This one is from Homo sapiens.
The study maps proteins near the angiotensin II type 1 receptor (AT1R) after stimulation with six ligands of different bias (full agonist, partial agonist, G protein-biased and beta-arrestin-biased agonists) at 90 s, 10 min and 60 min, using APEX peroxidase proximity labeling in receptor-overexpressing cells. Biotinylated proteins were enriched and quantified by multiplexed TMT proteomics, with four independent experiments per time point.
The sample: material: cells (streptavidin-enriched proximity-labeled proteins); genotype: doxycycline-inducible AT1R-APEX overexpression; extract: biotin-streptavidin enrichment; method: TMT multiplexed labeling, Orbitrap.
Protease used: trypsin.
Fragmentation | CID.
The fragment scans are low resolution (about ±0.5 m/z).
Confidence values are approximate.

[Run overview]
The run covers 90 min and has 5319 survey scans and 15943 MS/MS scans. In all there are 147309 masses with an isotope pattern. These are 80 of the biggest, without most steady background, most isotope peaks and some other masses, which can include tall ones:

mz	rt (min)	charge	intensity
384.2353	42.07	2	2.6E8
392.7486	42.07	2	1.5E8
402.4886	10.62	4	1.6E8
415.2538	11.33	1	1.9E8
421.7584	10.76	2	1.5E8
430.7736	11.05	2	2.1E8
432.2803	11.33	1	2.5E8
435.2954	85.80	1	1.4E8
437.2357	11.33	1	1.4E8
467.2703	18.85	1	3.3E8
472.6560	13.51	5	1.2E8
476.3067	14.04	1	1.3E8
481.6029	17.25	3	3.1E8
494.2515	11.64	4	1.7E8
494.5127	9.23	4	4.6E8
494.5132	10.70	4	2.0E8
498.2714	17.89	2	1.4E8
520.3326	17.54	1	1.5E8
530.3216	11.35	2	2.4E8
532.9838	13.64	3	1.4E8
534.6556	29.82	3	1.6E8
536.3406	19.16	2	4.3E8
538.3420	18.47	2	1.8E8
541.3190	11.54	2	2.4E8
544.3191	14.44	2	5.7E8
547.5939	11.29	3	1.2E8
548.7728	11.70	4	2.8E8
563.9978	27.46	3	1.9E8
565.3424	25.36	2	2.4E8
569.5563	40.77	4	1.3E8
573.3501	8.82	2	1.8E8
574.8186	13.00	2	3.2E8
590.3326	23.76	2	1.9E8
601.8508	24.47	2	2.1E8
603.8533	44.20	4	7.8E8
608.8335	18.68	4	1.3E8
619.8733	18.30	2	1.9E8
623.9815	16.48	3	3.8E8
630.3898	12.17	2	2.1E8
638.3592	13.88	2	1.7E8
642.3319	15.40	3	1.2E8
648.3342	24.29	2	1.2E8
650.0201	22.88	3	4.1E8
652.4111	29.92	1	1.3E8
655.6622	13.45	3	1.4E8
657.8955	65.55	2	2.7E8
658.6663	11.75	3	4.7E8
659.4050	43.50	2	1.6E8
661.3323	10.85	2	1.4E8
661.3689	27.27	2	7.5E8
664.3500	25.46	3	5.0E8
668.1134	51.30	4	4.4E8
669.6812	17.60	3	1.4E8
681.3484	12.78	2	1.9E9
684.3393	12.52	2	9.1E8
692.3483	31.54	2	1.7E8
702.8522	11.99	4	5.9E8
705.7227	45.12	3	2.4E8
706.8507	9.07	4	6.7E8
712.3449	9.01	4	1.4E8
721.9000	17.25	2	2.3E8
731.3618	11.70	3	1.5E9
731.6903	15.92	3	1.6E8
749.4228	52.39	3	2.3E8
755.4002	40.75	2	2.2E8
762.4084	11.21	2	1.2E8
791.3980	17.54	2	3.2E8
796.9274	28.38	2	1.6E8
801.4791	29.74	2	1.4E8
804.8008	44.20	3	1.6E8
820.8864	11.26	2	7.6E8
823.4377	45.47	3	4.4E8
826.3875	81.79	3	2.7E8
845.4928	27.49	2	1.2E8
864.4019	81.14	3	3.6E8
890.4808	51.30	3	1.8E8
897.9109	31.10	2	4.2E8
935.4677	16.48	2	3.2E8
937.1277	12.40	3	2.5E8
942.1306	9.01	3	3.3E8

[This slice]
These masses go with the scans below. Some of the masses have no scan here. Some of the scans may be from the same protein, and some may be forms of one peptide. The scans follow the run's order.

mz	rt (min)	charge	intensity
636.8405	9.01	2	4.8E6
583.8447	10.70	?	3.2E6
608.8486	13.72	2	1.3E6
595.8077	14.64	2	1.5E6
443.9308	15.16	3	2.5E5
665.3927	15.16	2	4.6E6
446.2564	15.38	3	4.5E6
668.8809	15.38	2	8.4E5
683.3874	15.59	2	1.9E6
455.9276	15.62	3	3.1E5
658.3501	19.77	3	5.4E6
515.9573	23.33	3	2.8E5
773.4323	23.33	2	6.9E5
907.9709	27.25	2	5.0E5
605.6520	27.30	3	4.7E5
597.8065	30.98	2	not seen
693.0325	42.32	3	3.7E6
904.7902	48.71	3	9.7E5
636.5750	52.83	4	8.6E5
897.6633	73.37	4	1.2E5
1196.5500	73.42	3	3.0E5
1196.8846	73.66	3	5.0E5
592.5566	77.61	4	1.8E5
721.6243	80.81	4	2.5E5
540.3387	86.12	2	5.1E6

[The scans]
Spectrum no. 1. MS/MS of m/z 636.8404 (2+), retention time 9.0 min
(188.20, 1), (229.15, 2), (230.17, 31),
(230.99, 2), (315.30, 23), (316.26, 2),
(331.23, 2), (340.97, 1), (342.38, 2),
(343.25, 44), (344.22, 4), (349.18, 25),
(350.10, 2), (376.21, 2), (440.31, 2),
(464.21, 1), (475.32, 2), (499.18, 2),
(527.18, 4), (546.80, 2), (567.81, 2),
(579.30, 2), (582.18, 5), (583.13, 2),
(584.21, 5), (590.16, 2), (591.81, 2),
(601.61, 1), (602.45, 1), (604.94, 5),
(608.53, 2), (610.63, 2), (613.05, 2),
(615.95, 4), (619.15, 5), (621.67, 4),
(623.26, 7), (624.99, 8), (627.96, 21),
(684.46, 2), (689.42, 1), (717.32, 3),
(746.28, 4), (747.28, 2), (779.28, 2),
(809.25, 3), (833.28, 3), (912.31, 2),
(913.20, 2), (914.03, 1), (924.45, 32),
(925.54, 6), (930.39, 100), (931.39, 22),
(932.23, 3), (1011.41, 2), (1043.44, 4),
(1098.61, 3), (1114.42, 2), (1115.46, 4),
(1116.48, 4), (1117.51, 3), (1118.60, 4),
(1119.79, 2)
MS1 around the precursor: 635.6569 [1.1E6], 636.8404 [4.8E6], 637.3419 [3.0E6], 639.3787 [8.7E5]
Candidate sequences:
- (+229.16)-LPSGPQDSSR: 99%
Labelled peaks: 315.30 is a(1)+, 331.23 is y(3)-H2O+, 343.25 is b(1)+, 349.18 is y(3)+, 350.10 is y(3)+ iso1, 464.21 is y(4)+, 499.18 is a(3)+, 527.18 is b(3)+, 584.21 is b(4)+, 627.96 is prec-H2O++, 746.28 is y(7)+, 747.28 is y(7)+ iso1, 833.28 is y(8)+, 912.31 is y(9)-H2O+, 913.20 is y(9)-H2O+ iso1, 924.45 is b(7)+, 925.54 is b(7)+ iso1, 930.39 is y(9)+, 931.39 is y(9)+ iso1, 1098.61 is b(9)+

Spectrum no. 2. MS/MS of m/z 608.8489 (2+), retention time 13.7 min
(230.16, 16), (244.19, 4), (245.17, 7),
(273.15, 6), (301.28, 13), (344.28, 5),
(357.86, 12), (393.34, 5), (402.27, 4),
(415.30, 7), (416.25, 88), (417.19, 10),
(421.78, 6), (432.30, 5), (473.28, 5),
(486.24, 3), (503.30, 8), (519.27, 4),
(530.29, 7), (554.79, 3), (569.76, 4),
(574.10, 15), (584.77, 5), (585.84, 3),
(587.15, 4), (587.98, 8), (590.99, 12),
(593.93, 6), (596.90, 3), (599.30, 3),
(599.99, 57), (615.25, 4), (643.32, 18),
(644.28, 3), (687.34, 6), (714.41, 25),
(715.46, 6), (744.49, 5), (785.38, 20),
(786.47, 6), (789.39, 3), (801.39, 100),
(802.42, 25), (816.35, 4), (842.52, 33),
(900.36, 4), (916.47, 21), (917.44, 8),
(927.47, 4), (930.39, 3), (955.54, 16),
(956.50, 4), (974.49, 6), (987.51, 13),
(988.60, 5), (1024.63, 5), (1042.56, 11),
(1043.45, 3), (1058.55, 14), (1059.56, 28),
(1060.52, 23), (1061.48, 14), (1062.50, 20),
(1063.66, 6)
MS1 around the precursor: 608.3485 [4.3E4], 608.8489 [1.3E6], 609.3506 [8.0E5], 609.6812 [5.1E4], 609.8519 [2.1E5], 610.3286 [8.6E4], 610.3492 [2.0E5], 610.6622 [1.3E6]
Candidate sequences:
- (+229.16)-ADGGLAAGLSR: 99%
Labelled peaks: 244.19 is y(2)-H2O+, 245.17 is y(2)-NH3+, 273.15 is a(1)+, 301.28 is b(1)+, 344.28 is y(7)++, 415.30 is y(4)-NH3+, 416.25 is b(2)+, 417.19 is b(2)+ iso1, 432.30 is y(4)+, 473.28 is b(3)+, 486.24 is y(5)-NH3+, 503.30 is y(5)+, 530.29 is b(4)+, 599.99 is prec-H2O++, 643.32 is b(5)+, 644.28 is b(5)+ iso1, 687.34 is y(7)+, 714.41 is b(6)+, 715.46 is b(6)+ iso1, 744.49 is y(8)+, 785.38 is b(7)+, 786.47 is b(7)+ iso1, 801.39 is y(9)+, 802.42 is y(9)+ iso1, 842.52 is b(8)+, 916.47 is y(10)+, 917.44 is y(10)+ iso1, 955.54 is b(9)+, 956.50 is b(9)+ iso1, 1024.63 is b(10)-H2O+, 1042.56 is b(10)+, 1043.45 is b(10)+ iso1

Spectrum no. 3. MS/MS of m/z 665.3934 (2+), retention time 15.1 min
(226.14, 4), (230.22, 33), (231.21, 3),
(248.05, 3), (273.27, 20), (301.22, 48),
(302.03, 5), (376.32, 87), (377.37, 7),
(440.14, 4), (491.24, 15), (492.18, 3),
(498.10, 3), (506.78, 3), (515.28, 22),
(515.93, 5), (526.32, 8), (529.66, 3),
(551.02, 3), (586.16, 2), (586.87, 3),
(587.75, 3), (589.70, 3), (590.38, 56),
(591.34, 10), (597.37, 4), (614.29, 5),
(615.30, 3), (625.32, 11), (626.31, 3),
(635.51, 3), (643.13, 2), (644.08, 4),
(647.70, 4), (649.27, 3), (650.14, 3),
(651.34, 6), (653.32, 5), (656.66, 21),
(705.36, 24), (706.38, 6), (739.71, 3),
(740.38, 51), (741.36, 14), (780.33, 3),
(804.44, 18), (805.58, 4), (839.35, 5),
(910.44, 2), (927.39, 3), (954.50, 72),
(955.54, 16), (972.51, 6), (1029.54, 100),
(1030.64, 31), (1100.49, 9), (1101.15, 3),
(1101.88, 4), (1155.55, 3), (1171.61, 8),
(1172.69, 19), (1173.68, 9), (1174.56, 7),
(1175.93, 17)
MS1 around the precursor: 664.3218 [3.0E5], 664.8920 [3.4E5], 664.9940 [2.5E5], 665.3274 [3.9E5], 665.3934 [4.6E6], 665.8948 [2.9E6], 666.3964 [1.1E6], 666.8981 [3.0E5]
Candidate sequences:
- (+229.16)-APQVDVDK(+229.16): 99%
Labelled peaks: 273.27 is a(1)+, 301.22 is b(1)+, 376.32 is y(1)+, 377.37 is y(1)+ iso1, 491.24 is y(2)+, 492.18 is y(2)+ iso1, 515.28 is y(7)++, 526.32 is b(3)+, 590.38 is y(3)+, 591.34 is y(3)+ iso1, 597.37 is a(4)+, 625.32 is b(4)+, 626.31 is b(4)+ iso1, 656.66 is prec-H2O++, 705.36 is y(4)+, 706.38 is y(4)+ iso1, 740.38 is b(5)+, 741.36 is b(5)+ iso1, 804.44 is y(5)+, 805.58 is y(5)+ iso1, 839.35 is b(6)+, 954.50 is b(7)+, 955.54 is b(7)+ iso1, 1029.54 is y(7)+, 1030.64 is y(7)+ iso1

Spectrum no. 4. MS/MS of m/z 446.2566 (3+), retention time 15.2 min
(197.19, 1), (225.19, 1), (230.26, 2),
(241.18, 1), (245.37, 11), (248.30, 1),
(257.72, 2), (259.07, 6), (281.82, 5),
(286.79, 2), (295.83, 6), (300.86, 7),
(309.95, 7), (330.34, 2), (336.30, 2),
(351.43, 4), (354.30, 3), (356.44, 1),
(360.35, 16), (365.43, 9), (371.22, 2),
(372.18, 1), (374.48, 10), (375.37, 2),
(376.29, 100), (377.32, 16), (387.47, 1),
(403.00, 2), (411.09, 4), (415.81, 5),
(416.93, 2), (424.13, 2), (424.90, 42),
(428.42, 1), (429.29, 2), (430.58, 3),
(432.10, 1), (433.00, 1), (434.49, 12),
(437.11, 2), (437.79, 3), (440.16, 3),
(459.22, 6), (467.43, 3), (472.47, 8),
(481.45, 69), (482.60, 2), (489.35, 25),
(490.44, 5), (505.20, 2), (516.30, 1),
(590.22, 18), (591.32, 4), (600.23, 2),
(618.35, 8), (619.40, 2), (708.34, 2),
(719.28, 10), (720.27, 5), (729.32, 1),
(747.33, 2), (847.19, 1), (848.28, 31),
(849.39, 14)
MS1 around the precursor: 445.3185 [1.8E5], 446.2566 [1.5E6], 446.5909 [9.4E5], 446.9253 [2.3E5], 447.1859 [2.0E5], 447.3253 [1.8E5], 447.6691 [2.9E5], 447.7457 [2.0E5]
Candidate sequences:
- (+229.16)-EMQETLK(+229.16): 85%
- (+229.16)-QTMEELK(+229.16): 5%
The fragments do not clearly separate these candidates.
Labelled peaks (top candidate): 245.37 is y(2)++, 295.83 is y(3)++, 360.35 is y(4)++, 365.43 is b(4)-H2O++, 374.48 is b(4)++, 376.29 is y(1)+, 377.32 is y(1)+ iso1, 481.45 is b(6)++, 489.35 is y(2)+, 590.22 is y(3)+ or a(3)+, 618.35 is b(3)+, 619.40 is b(3)+ iso1, 719.28 is y(4)+, 720.27 is y(4)+ iso1, 848.28 is b(5)+, 849.39 is b(5)+ iso1

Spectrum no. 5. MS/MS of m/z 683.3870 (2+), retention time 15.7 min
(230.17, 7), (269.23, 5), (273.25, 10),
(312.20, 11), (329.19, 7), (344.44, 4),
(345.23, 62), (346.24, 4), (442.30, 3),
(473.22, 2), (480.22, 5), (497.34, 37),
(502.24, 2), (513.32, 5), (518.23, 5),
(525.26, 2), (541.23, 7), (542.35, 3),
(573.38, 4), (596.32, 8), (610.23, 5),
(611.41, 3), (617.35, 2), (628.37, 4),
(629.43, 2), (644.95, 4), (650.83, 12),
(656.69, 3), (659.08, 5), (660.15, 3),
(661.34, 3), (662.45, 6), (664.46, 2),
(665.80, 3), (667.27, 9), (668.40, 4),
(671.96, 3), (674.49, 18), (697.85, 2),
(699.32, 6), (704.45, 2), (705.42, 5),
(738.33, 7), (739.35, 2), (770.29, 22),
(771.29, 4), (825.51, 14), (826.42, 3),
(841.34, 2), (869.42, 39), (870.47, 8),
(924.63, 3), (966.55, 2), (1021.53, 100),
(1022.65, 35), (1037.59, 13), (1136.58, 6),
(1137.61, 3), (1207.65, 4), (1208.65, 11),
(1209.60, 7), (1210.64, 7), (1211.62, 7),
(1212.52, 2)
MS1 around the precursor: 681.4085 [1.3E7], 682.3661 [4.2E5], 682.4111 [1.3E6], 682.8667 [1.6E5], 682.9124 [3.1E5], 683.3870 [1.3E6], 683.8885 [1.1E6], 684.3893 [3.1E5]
Candidate sequences:
- (+229.16)-DPVSAAVPAPGR: 99%
Labelled peaks: 312.20 is y(3)-NH3+, 329.19 is y(3)+, 345.23 is b(1)+, 442.30 is b(2)+, 480.22 is y(5)-NH3+, 497.34 is y(5)+, 513.32 is a(3)+, 541.23 is b(3)+, 542.35 is b(3)+ iso1, 596.32 is y(6)+, 610.23 is b(4)-H2O+, 628.37 is b(4)+, 667.27 is y(7)+, 668.40 is y(7)+ iso1, 674.49 is prec-H2O++, 699.32 is b(5)+, 738.33 is y(8)+, 739.35 is y(8)+ iso1, 770.29 is b(6)+, 771.29 is b(6)+ iso1, 825.51 is y(9)+, 826.42 is y(9)+ iso1, 869.42 is b(7)+, 870.47 is b(7)+ iso1, 924.63 is y(10)+, 966.55 is b(8)+, 1021.53 is y(11)+, 1022.65 is y(11)+ iso1, 1037.59 is b(9)+

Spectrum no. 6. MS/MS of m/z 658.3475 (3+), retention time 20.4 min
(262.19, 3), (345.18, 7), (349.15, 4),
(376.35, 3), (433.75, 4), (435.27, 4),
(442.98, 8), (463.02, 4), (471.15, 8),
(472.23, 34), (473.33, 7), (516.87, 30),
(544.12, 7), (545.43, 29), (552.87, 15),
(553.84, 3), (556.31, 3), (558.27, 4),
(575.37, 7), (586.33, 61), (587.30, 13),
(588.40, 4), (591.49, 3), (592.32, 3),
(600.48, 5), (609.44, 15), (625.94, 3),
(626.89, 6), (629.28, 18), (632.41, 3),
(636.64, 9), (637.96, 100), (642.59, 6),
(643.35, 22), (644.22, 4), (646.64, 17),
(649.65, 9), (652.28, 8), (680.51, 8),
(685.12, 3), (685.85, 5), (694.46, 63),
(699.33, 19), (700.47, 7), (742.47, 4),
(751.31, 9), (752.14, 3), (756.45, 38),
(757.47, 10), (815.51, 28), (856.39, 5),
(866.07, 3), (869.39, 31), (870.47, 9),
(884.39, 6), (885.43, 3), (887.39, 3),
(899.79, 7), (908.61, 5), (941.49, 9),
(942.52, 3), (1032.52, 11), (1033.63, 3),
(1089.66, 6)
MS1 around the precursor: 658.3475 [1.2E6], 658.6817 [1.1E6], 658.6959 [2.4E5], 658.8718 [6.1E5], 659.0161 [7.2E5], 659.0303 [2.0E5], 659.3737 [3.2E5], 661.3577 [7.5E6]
Candidate sequences:
- (+229.16)-PQTSPEYGQGINPISR: 99%
Labelled peaks: 262.19 is y(2)+, 442.98 is y(8)++, 471.15 is y(9)++, 472.23 is y(4)+, 473.33 is y(4)+ iso1, 516.87 is b(7)++, 545.43 is b(8)++, 552.87 is y(10)++, 556.31 is b(3)+, 586.33 is y(5)+, 587.30 is y(5)+ iso1, 609.44 is b(9)++, 629.28 is b(10)-H2O++ or b(10)-NH3++, 637.96 is b(10)++, 643.35 is b(4)+, 644.22 is b(4)+ iso1, 652.28 is prec-H2O+++, 694.46 is b(11)++, 699.33 is y(6)+, 700.47 is y(6)+ iso1, 751.31 is b(12)++ or y(14)-NH3++, 756.45 is y(7)+, 757.47 is y(7)+ iso1, 856.39 is b(14)++, 869.39 is b(6)+, 870.47 is b(6)+ iso1, 884.39 is y(8)+, 885.43 is y(8)+ iso1, 941.49 is y(9)+, 942.52 is y(9)+ iso1, 1032.52 is b(7)+, 1033.63 is b(7)+ iso1, 1089.66 is b(8)+

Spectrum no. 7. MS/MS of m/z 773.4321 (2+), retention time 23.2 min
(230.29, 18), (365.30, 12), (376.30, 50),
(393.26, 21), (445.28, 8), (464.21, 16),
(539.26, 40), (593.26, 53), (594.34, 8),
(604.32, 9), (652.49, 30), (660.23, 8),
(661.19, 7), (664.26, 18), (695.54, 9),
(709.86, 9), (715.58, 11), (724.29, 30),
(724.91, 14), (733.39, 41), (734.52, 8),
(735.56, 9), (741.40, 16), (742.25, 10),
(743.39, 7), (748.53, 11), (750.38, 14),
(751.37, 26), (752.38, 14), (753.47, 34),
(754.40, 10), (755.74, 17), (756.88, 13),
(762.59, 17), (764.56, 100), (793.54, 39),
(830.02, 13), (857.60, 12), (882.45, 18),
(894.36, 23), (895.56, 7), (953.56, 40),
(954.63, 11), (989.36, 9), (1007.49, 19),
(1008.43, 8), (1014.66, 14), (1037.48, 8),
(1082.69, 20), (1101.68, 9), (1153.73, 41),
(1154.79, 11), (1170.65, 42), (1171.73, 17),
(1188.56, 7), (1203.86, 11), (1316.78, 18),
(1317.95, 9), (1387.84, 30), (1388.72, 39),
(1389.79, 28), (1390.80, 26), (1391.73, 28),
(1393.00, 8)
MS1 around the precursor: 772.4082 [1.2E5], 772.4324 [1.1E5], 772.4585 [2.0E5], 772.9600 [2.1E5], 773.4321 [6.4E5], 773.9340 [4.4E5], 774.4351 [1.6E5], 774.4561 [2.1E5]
Candidate sequences:
- (+229.16)-YAEAETLYK(+229.16): 99%
Labelled peaks: 365.30 is a(1)+, 376.30 is y(1)+, 393.26 is b(1)+, 464.21 is b(2)+, 539.26 is y(2)+, 593.26 is b(3)+, 594.34 is b(3)+ iso1, 652.49 is y(3)+, 664.26 is b(4)+, 735.56 is y(4)-H2O+, 753.47 is y(4)+, 754.40 is y(4)+ iso1, 764.56 is prec-H2O++, 793.54 is b(5)+, 882.45 is y(5)+, 894.36 is b(6)+, 895.56 is b(6)+ iso1, 953.56 is y(6)+, 954.63 is y(6)+ iso1, 1007.49 is b(7)+, 1008.43 is b(7)+ iso1, 1082.69 is y(7)+, 1153.73 is y(8)+, 1154.79 is y(8)+ iso1, 1170.65 is b(8)+, 1171.73 is b(8)+ iso1

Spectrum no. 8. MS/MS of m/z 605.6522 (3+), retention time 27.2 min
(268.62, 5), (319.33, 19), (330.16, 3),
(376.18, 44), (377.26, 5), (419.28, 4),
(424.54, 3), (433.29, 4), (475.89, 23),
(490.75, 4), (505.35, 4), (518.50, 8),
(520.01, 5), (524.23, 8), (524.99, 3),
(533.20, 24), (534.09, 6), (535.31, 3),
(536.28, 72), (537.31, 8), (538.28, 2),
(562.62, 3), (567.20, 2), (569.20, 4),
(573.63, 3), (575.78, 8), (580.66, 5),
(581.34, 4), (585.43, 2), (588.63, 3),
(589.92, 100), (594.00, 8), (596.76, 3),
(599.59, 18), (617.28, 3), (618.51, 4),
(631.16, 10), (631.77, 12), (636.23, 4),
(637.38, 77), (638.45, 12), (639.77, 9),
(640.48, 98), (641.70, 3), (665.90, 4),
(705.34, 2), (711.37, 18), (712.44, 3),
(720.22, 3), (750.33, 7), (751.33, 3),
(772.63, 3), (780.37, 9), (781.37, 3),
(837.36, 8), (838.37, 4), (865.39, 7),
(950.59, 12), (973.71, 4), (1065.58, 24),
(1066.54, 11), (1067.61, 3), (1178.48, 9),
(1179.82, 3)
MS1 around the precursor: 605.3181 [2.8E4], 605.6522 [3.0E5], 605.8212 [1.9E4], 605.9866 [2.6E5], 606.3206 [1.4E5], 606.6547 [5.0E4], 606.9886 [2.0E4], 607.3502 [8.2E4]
Candidate sequences:
- (+229.16)-GENSYGLDITC(+57.02)K(+229.16): 99%
Labelled peaks: 319.33 is y(3)++, 376.18 is y(1)+, 377.26 is y(1)+ iso1, 419.28 is b(6)++, 475.89 is b(7)++, 518.50 is y(7)++, 533.20 is b(8)++, 536.28 is y(2)+, 537.31 is y(2)+ iso1, 589.92 is b(9)++, 617.28 is b(4)+, 631.16 is b(10)-H2O++, 637.38 is y(3)+, 638.45 is y(3)+ iso1, 640.48 is b(10)++, 711.37 is b(11)-H2O++, 750.33 is y(4)+, 751.33 is y(4)+ iso1, 780.37 is b(5)+, 781.37 is b(5)+ iso1, 837.36 is b(6)+, 838.37 is b(6)+ iso1, 865.39 is y(5)+, 950.59 is b(7)+, 1065.58 is b(8)+, 1066.54 is b(8)+ iso1, 1178.48 is b(9)+

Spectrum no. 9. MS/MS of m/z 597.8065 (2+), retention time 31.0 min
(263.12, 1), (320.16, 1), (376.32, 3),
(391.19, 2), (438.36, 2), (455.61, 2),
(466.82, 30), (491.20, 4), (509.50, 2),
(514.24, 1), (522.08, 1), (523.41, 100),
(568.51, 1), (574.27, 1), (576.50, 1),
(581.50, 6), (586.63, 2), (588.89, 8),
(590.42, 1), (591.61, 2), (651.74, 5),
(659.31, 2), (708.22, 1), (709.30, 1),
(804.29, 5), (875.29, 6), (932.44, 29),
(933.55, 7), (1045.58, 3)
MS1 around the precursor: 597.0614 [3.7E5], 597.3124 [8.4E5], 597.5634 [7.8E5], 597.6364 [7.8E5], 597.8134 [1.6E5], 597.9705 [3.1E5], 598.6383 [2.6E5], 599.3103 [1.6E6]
Candidate sequences:
- (+229.16)-AIC(+57.02)TEAGLM: 99%
Labelled peaks: 263.12 is y(2)+, 320.16 is y(3)+, 574.27 is b(3)+, 588.89 is prec-H2O++, 804.29 is b(5)+, 875.29 is b(6)+, 932.44 is b(7)+, 933.55 is b(7)+ iso1, 1045.58 is b(8)+

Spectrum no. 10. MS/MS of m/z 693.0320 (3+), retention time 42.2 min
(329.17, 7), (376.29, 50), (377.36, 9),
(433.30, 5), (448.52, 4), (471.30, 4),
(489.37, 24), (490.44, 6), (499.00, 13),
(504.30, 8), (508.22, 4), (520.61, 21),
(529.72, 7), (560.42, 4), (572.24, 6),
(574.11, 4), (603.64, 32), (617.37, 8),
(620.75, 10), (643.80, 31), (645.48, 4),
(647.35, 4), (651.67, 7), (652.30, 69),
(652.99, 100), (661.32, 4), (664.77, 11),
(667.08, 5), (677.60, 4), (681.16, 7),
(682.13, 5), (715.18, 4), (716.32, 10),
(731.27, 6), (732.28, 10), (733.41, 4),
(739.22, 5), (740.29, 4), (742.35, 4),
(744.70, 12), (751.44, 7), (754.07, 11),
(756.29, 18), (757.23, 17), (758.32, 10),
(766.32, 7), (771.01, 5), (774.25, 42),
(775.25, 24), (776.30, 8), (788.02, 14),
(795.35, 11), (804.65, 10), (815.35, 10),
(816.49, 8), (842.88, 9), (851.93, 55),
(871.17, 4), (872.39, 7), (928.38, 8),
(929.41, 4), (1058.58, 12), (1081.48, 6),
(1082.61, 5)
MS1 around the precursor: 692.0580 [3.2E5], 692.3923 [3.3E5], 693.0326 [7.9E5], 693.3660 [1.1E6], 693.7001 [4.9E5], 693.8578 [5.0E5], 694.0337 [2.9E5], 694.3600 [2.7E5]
Candidate sequences:
- TVC(+57.02)GENLPPLTYDQLK(+229.16): 99%
Labelled peaks: 376.29 is y(1)+, 377.36 is y(1)+ iso1, 471.30 is y(2)-H2O+, 489.37 is y(2)+, 490.44 is y(2)+ iso1, 499.00 is y(6)++, 603.64 is y(8)++, 617.37 is y(3)+, 652.30 is y(9)++, 661.32 is b(6)+, 732.28 is y(4)+, 733.41 is y(4)+ iso1, 756.29 is b(7)-H2O+, 774.25 is b(7)+, 775.25 is b(7)+ iso1, 795.35 is b(14)++, 1081.48 is b(10)+, 1082.61 is b(10)+ iso1

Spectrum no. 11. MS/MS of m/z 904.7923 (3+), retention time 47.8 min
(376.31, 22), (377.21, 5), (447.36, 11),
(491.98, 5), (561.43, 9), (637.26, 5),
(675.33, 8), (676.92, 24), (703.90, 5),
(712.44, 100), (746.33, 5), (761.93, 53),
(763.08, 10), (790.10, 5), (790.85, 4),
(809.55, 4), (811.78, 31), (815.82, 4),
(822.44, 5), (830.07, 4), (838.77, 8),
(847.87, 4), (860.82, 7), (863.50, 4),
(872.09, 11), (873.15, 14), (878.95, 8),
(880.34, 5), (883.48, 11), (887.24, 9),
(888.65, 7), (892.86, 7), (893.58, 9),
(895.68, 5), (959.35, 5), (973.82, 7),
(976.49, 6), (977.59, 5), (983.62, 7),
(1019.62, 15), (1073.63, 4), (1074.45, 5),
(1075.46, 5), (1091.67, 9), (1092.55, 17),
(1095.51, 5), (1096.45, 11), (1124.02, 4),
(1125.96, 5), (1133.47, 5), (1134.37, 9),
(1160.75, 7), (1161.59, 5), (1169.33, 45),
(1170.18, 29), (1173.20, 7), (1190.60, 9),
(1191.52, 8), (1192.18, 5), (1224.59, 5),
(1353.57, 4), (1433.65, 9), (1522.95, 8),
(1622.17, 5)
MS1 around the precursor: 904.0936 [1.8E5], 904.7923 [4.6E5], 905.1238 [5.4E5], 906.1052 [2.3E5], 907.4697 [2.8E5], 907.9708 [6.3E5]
Candidate sequences:
- (+229.16)-Q(+0.98)FYDQALQQAVVDDDANNAK(+229.16): 45%
- (+229.16)-QFYDQ(+0.98)ALQQAVVDDDANNAK(+229.16): 25%
- (+229.16)-QFYDQALQ(+0.98)QAVVDDDANNAK(+229.16): 20%
The fragments leave the site open.
Labelled peaks (top candidate): 376.31 is y(1)+, 377.21 is y(1)+ iso1, 447.36 is y(2)+, 561.43 is y(3)+, 675.33 is y(4)+, 676.92 is b(9)++, 712.44 is b(10)++, 746.33 is y(5)+, 761.93 is b(11)++, 811.78 is b(12)++, 976.49 is y(7)+, 983.62 is b(6)+, 1019.62 is b(16)++, 1073.63 is y(8)-H2O+, 1074.45 is y(8)-NH3+, 1075.46 is y(8)-NH3+ iso1, 1091.67 is y(8)+, 1096.45 is b(7)+, 1133.47 is b(18)++, 1169.33 is b(19)++, 1190.60 is y(9)+, 1191.52 is y(9)+ iso1, 1224.59 is b(8)+, 1522.95 is b(11)+

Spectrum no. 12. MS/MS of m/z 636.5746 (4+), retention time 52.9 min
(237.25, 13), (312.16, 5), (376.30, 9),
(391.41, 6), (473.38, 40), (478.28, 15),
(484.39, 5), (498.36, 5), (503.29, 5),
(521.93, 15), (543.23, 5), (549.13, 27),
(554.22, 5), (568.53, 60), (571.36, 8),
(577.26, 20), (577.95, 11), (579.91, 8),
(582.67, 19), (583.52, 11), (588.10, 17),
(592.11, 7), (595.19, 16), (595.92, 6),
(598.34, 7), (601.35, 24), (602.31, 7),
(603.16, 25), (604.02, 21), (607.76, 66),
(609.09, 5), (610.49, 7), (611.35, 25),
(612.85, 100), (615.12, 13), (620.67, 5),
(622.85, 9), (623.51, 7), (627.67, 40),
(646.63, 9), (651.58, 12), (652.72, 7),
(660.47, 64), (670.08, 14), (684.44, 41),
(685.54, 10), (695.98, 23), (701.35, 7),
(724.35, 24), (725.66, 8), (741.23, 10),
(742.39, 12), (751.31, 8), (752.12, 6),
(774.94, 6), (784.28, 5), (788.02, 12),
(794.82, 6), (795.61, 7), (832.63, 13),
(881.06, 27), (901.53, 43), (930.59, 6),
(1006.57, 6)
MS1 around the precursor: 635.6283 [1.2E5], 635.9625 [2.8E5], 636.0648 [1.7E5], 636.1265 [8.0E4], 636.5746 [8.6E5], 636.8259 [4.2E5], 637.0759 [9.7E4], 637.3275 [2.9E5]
Candidate sequences:
- (+229.16)-IEVLPVDTGAGGYSGNSGS(+79.97)PK(+229.16): 80%
- (+229.16)-IEVLPVDTGAGGYSGNS(+79.97)GSPK(+229.16): 15%
The fragments leave the site open.
Labelled peaks (top candidate): 376.30 is y(1)+, 473.38 is y(2)+, 478.28 is y(7)++, 521.93 is y(8)++, 571.36 is b(3)+, 611.35 is y(11)-H3PO4++, 660.47 is y(11)++, 670.08 is b(12)++, 684.44 is b(4)+, 685.54 is b(4)+ iso1, 695.98 is y(12)++, 724.35 is y(13)++, 742.39 is b(13)-H2O++, 774.94 is y(14)++, 784.28 is y(5)+, 832.63 is y(15)++, 930.59 is y(17)++

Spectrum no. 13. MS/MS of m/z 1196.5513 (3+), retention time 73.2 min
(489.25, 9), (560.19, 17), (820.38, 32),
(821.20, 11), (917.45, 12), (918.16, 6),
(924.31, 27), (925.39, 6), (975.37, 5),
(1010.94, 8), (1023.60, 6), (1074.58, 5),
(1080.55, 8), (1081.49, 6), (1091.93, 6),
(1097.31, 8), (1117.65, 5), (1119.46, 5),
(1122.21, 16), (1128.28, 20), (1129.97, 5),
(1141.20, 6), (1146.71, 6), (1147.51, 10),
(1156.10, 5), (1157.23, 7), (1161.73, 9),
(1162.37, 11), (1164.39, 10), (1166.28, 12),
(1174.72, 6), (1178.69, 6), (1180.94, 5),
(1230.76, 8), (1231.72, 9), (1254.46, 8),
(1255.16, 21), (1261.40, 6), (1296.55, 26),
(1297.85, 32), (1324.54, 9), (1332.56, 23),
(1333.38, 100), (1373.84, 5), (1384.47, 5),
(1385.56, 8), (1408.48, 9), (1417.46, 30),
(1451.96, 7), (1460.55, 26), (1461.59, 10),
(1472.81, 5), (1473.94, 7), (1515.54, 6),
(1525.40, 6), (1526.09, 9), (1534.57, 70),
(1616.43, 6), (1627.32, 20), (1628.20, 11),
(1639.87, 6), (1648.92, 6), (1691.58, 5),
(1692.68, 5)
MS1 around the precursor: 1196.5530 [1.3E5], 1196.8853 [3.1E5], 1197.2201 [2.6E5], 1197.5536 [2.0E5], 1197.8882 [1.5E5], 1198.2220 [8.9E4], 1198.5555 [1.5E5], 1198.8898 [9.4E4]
Candidate sequences:
- (+229.16)-C(+57.02)VAPYPSLLSSEDNADDEVDTRPASFWETS: 90%
Labelled peaks: 489.25 is b(2)+, 560.19 is b(3)+, 820.38 is b(5)+, 821.20 is b(5)+ iso1, 917.45 is b(6)+, 924.31 is y(8)+, 925.39 is y(8)+ iso1, 1023.60 is b(17)-H2O++, 1080.55 is y(9)+, 1081.49 is y(9)+ iso1, 1117.65 is b(8)+, 1146.71 is b(19)++, 1230.76 is b(9)+, 1254.46 is b(21)++, 1296.55 is y(11)+, 1332.56 is b(22)++, 1384.47 is y(25)++, 1460.55 is b(25)++, 1648.92 is b(13)+

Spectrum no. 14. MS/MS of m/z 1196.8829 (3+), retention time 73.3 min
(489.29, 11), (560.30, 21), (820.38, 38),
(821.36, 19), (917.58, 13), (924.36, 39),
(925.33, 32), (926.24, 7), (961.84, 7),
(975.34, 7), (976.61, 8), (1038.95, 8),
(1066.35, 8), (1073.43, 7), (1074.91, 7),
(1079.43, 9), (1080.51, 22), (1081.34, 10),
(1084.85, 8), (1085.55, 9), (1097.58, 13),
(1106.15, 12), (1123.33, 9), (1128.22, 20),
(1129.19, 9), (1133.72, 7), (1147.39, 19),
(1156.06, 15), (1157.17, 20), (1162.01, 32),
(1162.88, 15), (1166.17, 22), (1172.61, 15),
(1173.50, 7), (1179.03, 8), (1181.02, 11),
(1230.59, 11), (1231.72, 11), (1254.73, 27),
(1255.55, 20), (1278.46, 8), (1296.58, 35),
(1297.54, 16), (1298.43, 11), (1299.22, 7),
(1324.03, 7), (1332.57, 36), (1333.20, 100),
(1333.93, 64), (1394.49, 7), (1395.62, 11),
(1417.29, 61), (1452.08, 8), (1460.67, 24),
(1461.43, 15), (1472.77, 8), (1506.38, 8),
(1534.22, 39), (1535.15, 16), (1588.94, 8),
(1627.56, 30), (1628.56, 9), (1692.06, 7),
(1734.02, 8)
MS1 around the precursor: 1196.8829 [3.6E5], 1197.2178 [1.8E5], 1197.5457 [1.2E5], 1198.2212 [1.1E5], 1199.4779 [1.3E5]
Candidate sequences:
- (+229.16)-C(+57.02)VAPYPSLLSSEDN(+0.98)ADDEVDTRPASFWETS: 25%
- something else: 75%
Labelled peaks: 489.29 is b(2)+, 560.30 is b(3)+, 820.38 is b(5)+, 821.36 is b(5)+ iso1, 917.58 is b(6)+, 924.36 is y(8)+, 961.84 is y(17)-H2O++, 975.34 is b(16)++, 1080.51 is y(9)+, 1081.34 is y(9)+ iso1, 1097.58 is b(18)++, 1147.39 is b(19)++, 1230.59 is b(9)+, 1231.72 is b(9)+ iso1, 1296.58 is y(11)+, 1297.54 is y(11)+ iso1, 1324.03 is b(22)-H2O++, 1333.20 is b(22)++, 1395.62 is y(12)+, 1417.29 is b(24)++, 1460.67 is b(25)++, 1506.38 is y(27)-H2O++, 1534.22 is b(26)++, 1627.56 is b(27)++, 1692.06 is b(28)++

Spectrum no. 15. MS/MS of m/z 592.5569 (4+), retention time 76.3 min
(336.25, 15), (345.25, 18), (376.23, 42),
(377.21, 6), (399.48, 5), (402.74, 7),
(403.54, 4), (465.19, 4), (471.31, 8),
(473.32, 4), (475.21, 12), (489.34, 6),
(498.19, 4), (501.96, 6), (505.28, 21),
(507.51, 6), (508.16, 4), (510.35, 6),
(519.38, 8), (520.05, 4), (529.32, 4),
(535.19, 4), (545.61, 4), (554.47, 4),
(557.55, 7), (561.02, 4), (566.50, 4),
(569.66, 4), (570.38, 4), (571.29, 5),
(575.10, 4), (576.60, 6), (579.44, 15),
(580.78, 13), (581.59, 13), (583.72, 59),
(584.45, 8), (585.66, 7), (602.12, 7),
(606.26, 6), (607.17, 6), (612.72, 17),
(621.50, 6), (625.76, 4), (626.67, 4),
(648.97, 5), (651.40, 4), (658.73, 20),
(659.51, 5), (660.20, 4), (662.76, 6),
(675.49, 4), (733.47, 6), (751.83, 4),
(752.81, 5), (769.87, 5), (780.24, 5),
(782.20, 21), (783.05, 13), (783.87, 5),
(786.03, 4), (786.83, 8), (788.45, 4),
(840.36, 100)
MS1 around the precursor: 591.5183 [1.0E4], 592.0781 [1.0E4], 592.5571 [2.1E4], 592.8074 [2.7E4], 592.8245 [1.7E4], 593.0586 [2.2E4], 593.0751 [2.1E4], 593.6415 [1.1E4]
Candidate sequences:
- (+229.16)-EFTMAEIEHFVDPSEK(+229.16): 80%
- something else: 20%
Labelled peaks: 345.25 is y(4)++, 376.23 is y(1)+, 377.21 is y(1)+ iso1, 505.28 is y(2)+, 579.44 is a(3)+, 658.73 is y(9)++, 782.20 is b(11)++, 840.36 is b(12)++

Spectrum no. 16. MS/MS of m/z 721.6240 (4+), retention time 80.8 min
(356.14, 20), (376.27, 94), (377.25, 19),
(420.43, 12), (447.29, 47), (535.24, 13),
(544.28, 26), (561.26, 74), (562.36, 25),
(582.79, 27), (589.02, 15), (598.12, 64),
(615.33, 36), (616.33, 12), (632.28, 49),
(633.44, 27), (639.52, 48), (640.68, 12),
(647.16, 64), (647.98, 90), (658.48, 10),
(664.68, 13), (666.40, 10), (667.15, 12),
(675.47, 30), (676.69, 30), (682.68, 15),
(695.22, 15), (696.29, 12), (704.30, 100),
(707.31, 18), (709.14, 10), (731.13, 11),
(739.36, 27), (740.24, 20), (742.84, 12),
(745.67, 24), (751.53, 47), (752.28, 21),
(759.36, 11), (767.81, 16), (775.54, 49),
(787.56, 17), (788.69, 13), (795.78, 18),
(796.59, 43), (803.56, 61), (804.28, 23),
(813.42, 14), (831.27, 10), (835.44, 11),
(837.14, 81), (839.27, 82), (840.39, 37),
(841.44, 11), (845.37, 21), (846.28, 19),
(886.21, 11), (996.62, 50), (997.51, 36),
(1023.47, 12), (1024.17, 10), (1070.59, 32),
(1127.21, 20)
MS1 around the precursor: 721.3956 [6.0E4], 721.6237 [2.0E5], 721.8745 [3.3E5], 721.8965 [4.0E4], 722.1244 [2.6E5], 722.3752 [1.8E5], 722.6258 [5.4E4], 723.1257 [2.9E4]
Candidate sequences:
- (+229.16)-YAAC(+57.02)GSPEEVLQAEQEFLANAK(+229.16): 99%
Labelled peaks: 376.27 is y(1)+, 377.25 is y(1)+ iso1, 447.29 is y(2)+, 535.24 is b(3)+, 544.28 is y(3)-NH3+, 561.26 is y(3)+, 562.36 is y(3)+ iso1, 632.28 is y(4)+, 633.44 is y(4)+ iso1, 675.47 is y(10)++, 695.22 is b(4)+, 704.30 is b(11)++, 739.36 is y(11)++, 752.28 is b(5)+, 767.81 is b(12)++, 795.78 is y(12)++, 803.56 is b(13)++, 839.27 is b(6)+, 840.39 is b(6)+ iso1, 845.37 is y(13)++, 996.62 is b(16)++, 1023.47 is y(16)++

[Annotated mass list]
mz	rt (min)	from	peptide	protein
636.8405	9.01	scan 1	(+229.16)-LPSGPQDSSR	USP6NL
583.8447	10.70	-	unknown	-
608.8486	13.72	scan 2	(+229.16)-ADGGLAAGLSR	FMN2
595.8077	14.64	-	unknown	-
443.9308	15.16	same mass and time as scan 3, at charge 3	(+229.16)-APQVDVDK(+229.16)	GARS1
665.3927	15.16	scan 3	(+229.16)-APQVDVDK(+229.16)	GARS1
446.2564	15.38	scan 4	(+229.16)-EMQETLK(+229.16)	GOLGA4
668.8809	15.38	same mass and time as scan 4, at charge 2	(+229.16)-EMQETLK(+229.16)	GOLGA4
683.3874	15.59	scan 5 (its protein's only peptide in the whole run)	(+229.16)-DPVSAAVPAPGR	ARHGAP17 (rests on one peptide)
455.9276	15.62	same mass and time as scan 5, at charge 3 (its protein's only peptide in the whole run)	(+229.16)-DPVSAAVPAPGR	ARHGAP17 (rests on one peptide)
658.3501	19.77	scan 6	(+229.16)-PQTSPEYGQGINPISR	STAU1
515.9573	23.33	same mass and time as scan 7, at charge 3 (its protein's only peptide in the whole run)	(+229.16)-YAEAETLYK(+229.16)	KLC4 (rests on one peptide)
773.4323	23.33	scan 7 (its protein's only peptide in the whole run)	(+229.16)-YAEAETLYK(+229.16)	KLC4 (rests on one peptide)
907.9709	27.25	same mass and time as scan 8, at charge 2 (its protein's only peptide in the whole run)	(+229.16)-GENSYGLDITC(+57.02)K(+229.16)	MTM1 (rests on one peptide)
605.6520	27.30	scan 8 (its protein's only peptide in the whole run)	(+229.16)-GENSYGLDITC(+57.02)K(+229.16)	MTM1 (rests on one peptide)
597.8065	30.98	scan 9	(+229.16)-AIC(+57.02)TEAGLM	PSMC1
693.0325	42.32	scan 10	TVC(+57.02)GENLPPLTYDQLK(+229.16)	CYP51A1
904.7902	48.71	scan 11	(+229.16)-Q(+0.98)FYDQALQQAVVDDDANNAK(+229.16) (site uncertain)	CD81
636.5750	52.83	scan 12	(+229.16)-IEVLPVDTGAGGYSGNSGS(+79.97)PK(+229.16) (site uncertain)	USP6NL
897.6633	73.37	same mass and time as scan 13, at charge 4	(+229.16)-C(+57.02)VAPYPSLLSSEDNADDEVDTRPASFWETS	MET
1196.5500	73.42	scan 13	(+229.16)-C(+57.02)VAPYPSLLSSEDNADDEVDTRPASFWETS	MET
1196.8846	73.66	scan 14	(+229.16)-C(+57.02)VAPYPSLLSSEDN(+0.98)ADDEVDTRPASFWETS (only a guess)	MET, if the peptide is right
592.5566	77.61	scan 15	(+229.16)-EFTMAEIEHFVDPSEK(+229.16) (uncertain)	GARS1, if the peptide is right
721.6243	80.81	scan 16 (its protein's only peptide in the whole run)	(+229.16)-YAAC(+57.02)GSPEEVLQAEQEFLANAK(+229.16)	TSR3 (rests on one peptide)
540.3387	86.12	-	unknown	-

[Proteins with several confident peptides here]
- Scans 1 and 12: 2 peptides of USP6 N-terminal-like protein (USP6NL, Q92738). These scans cover residues 453-462 and 698-718 of its 828 residues.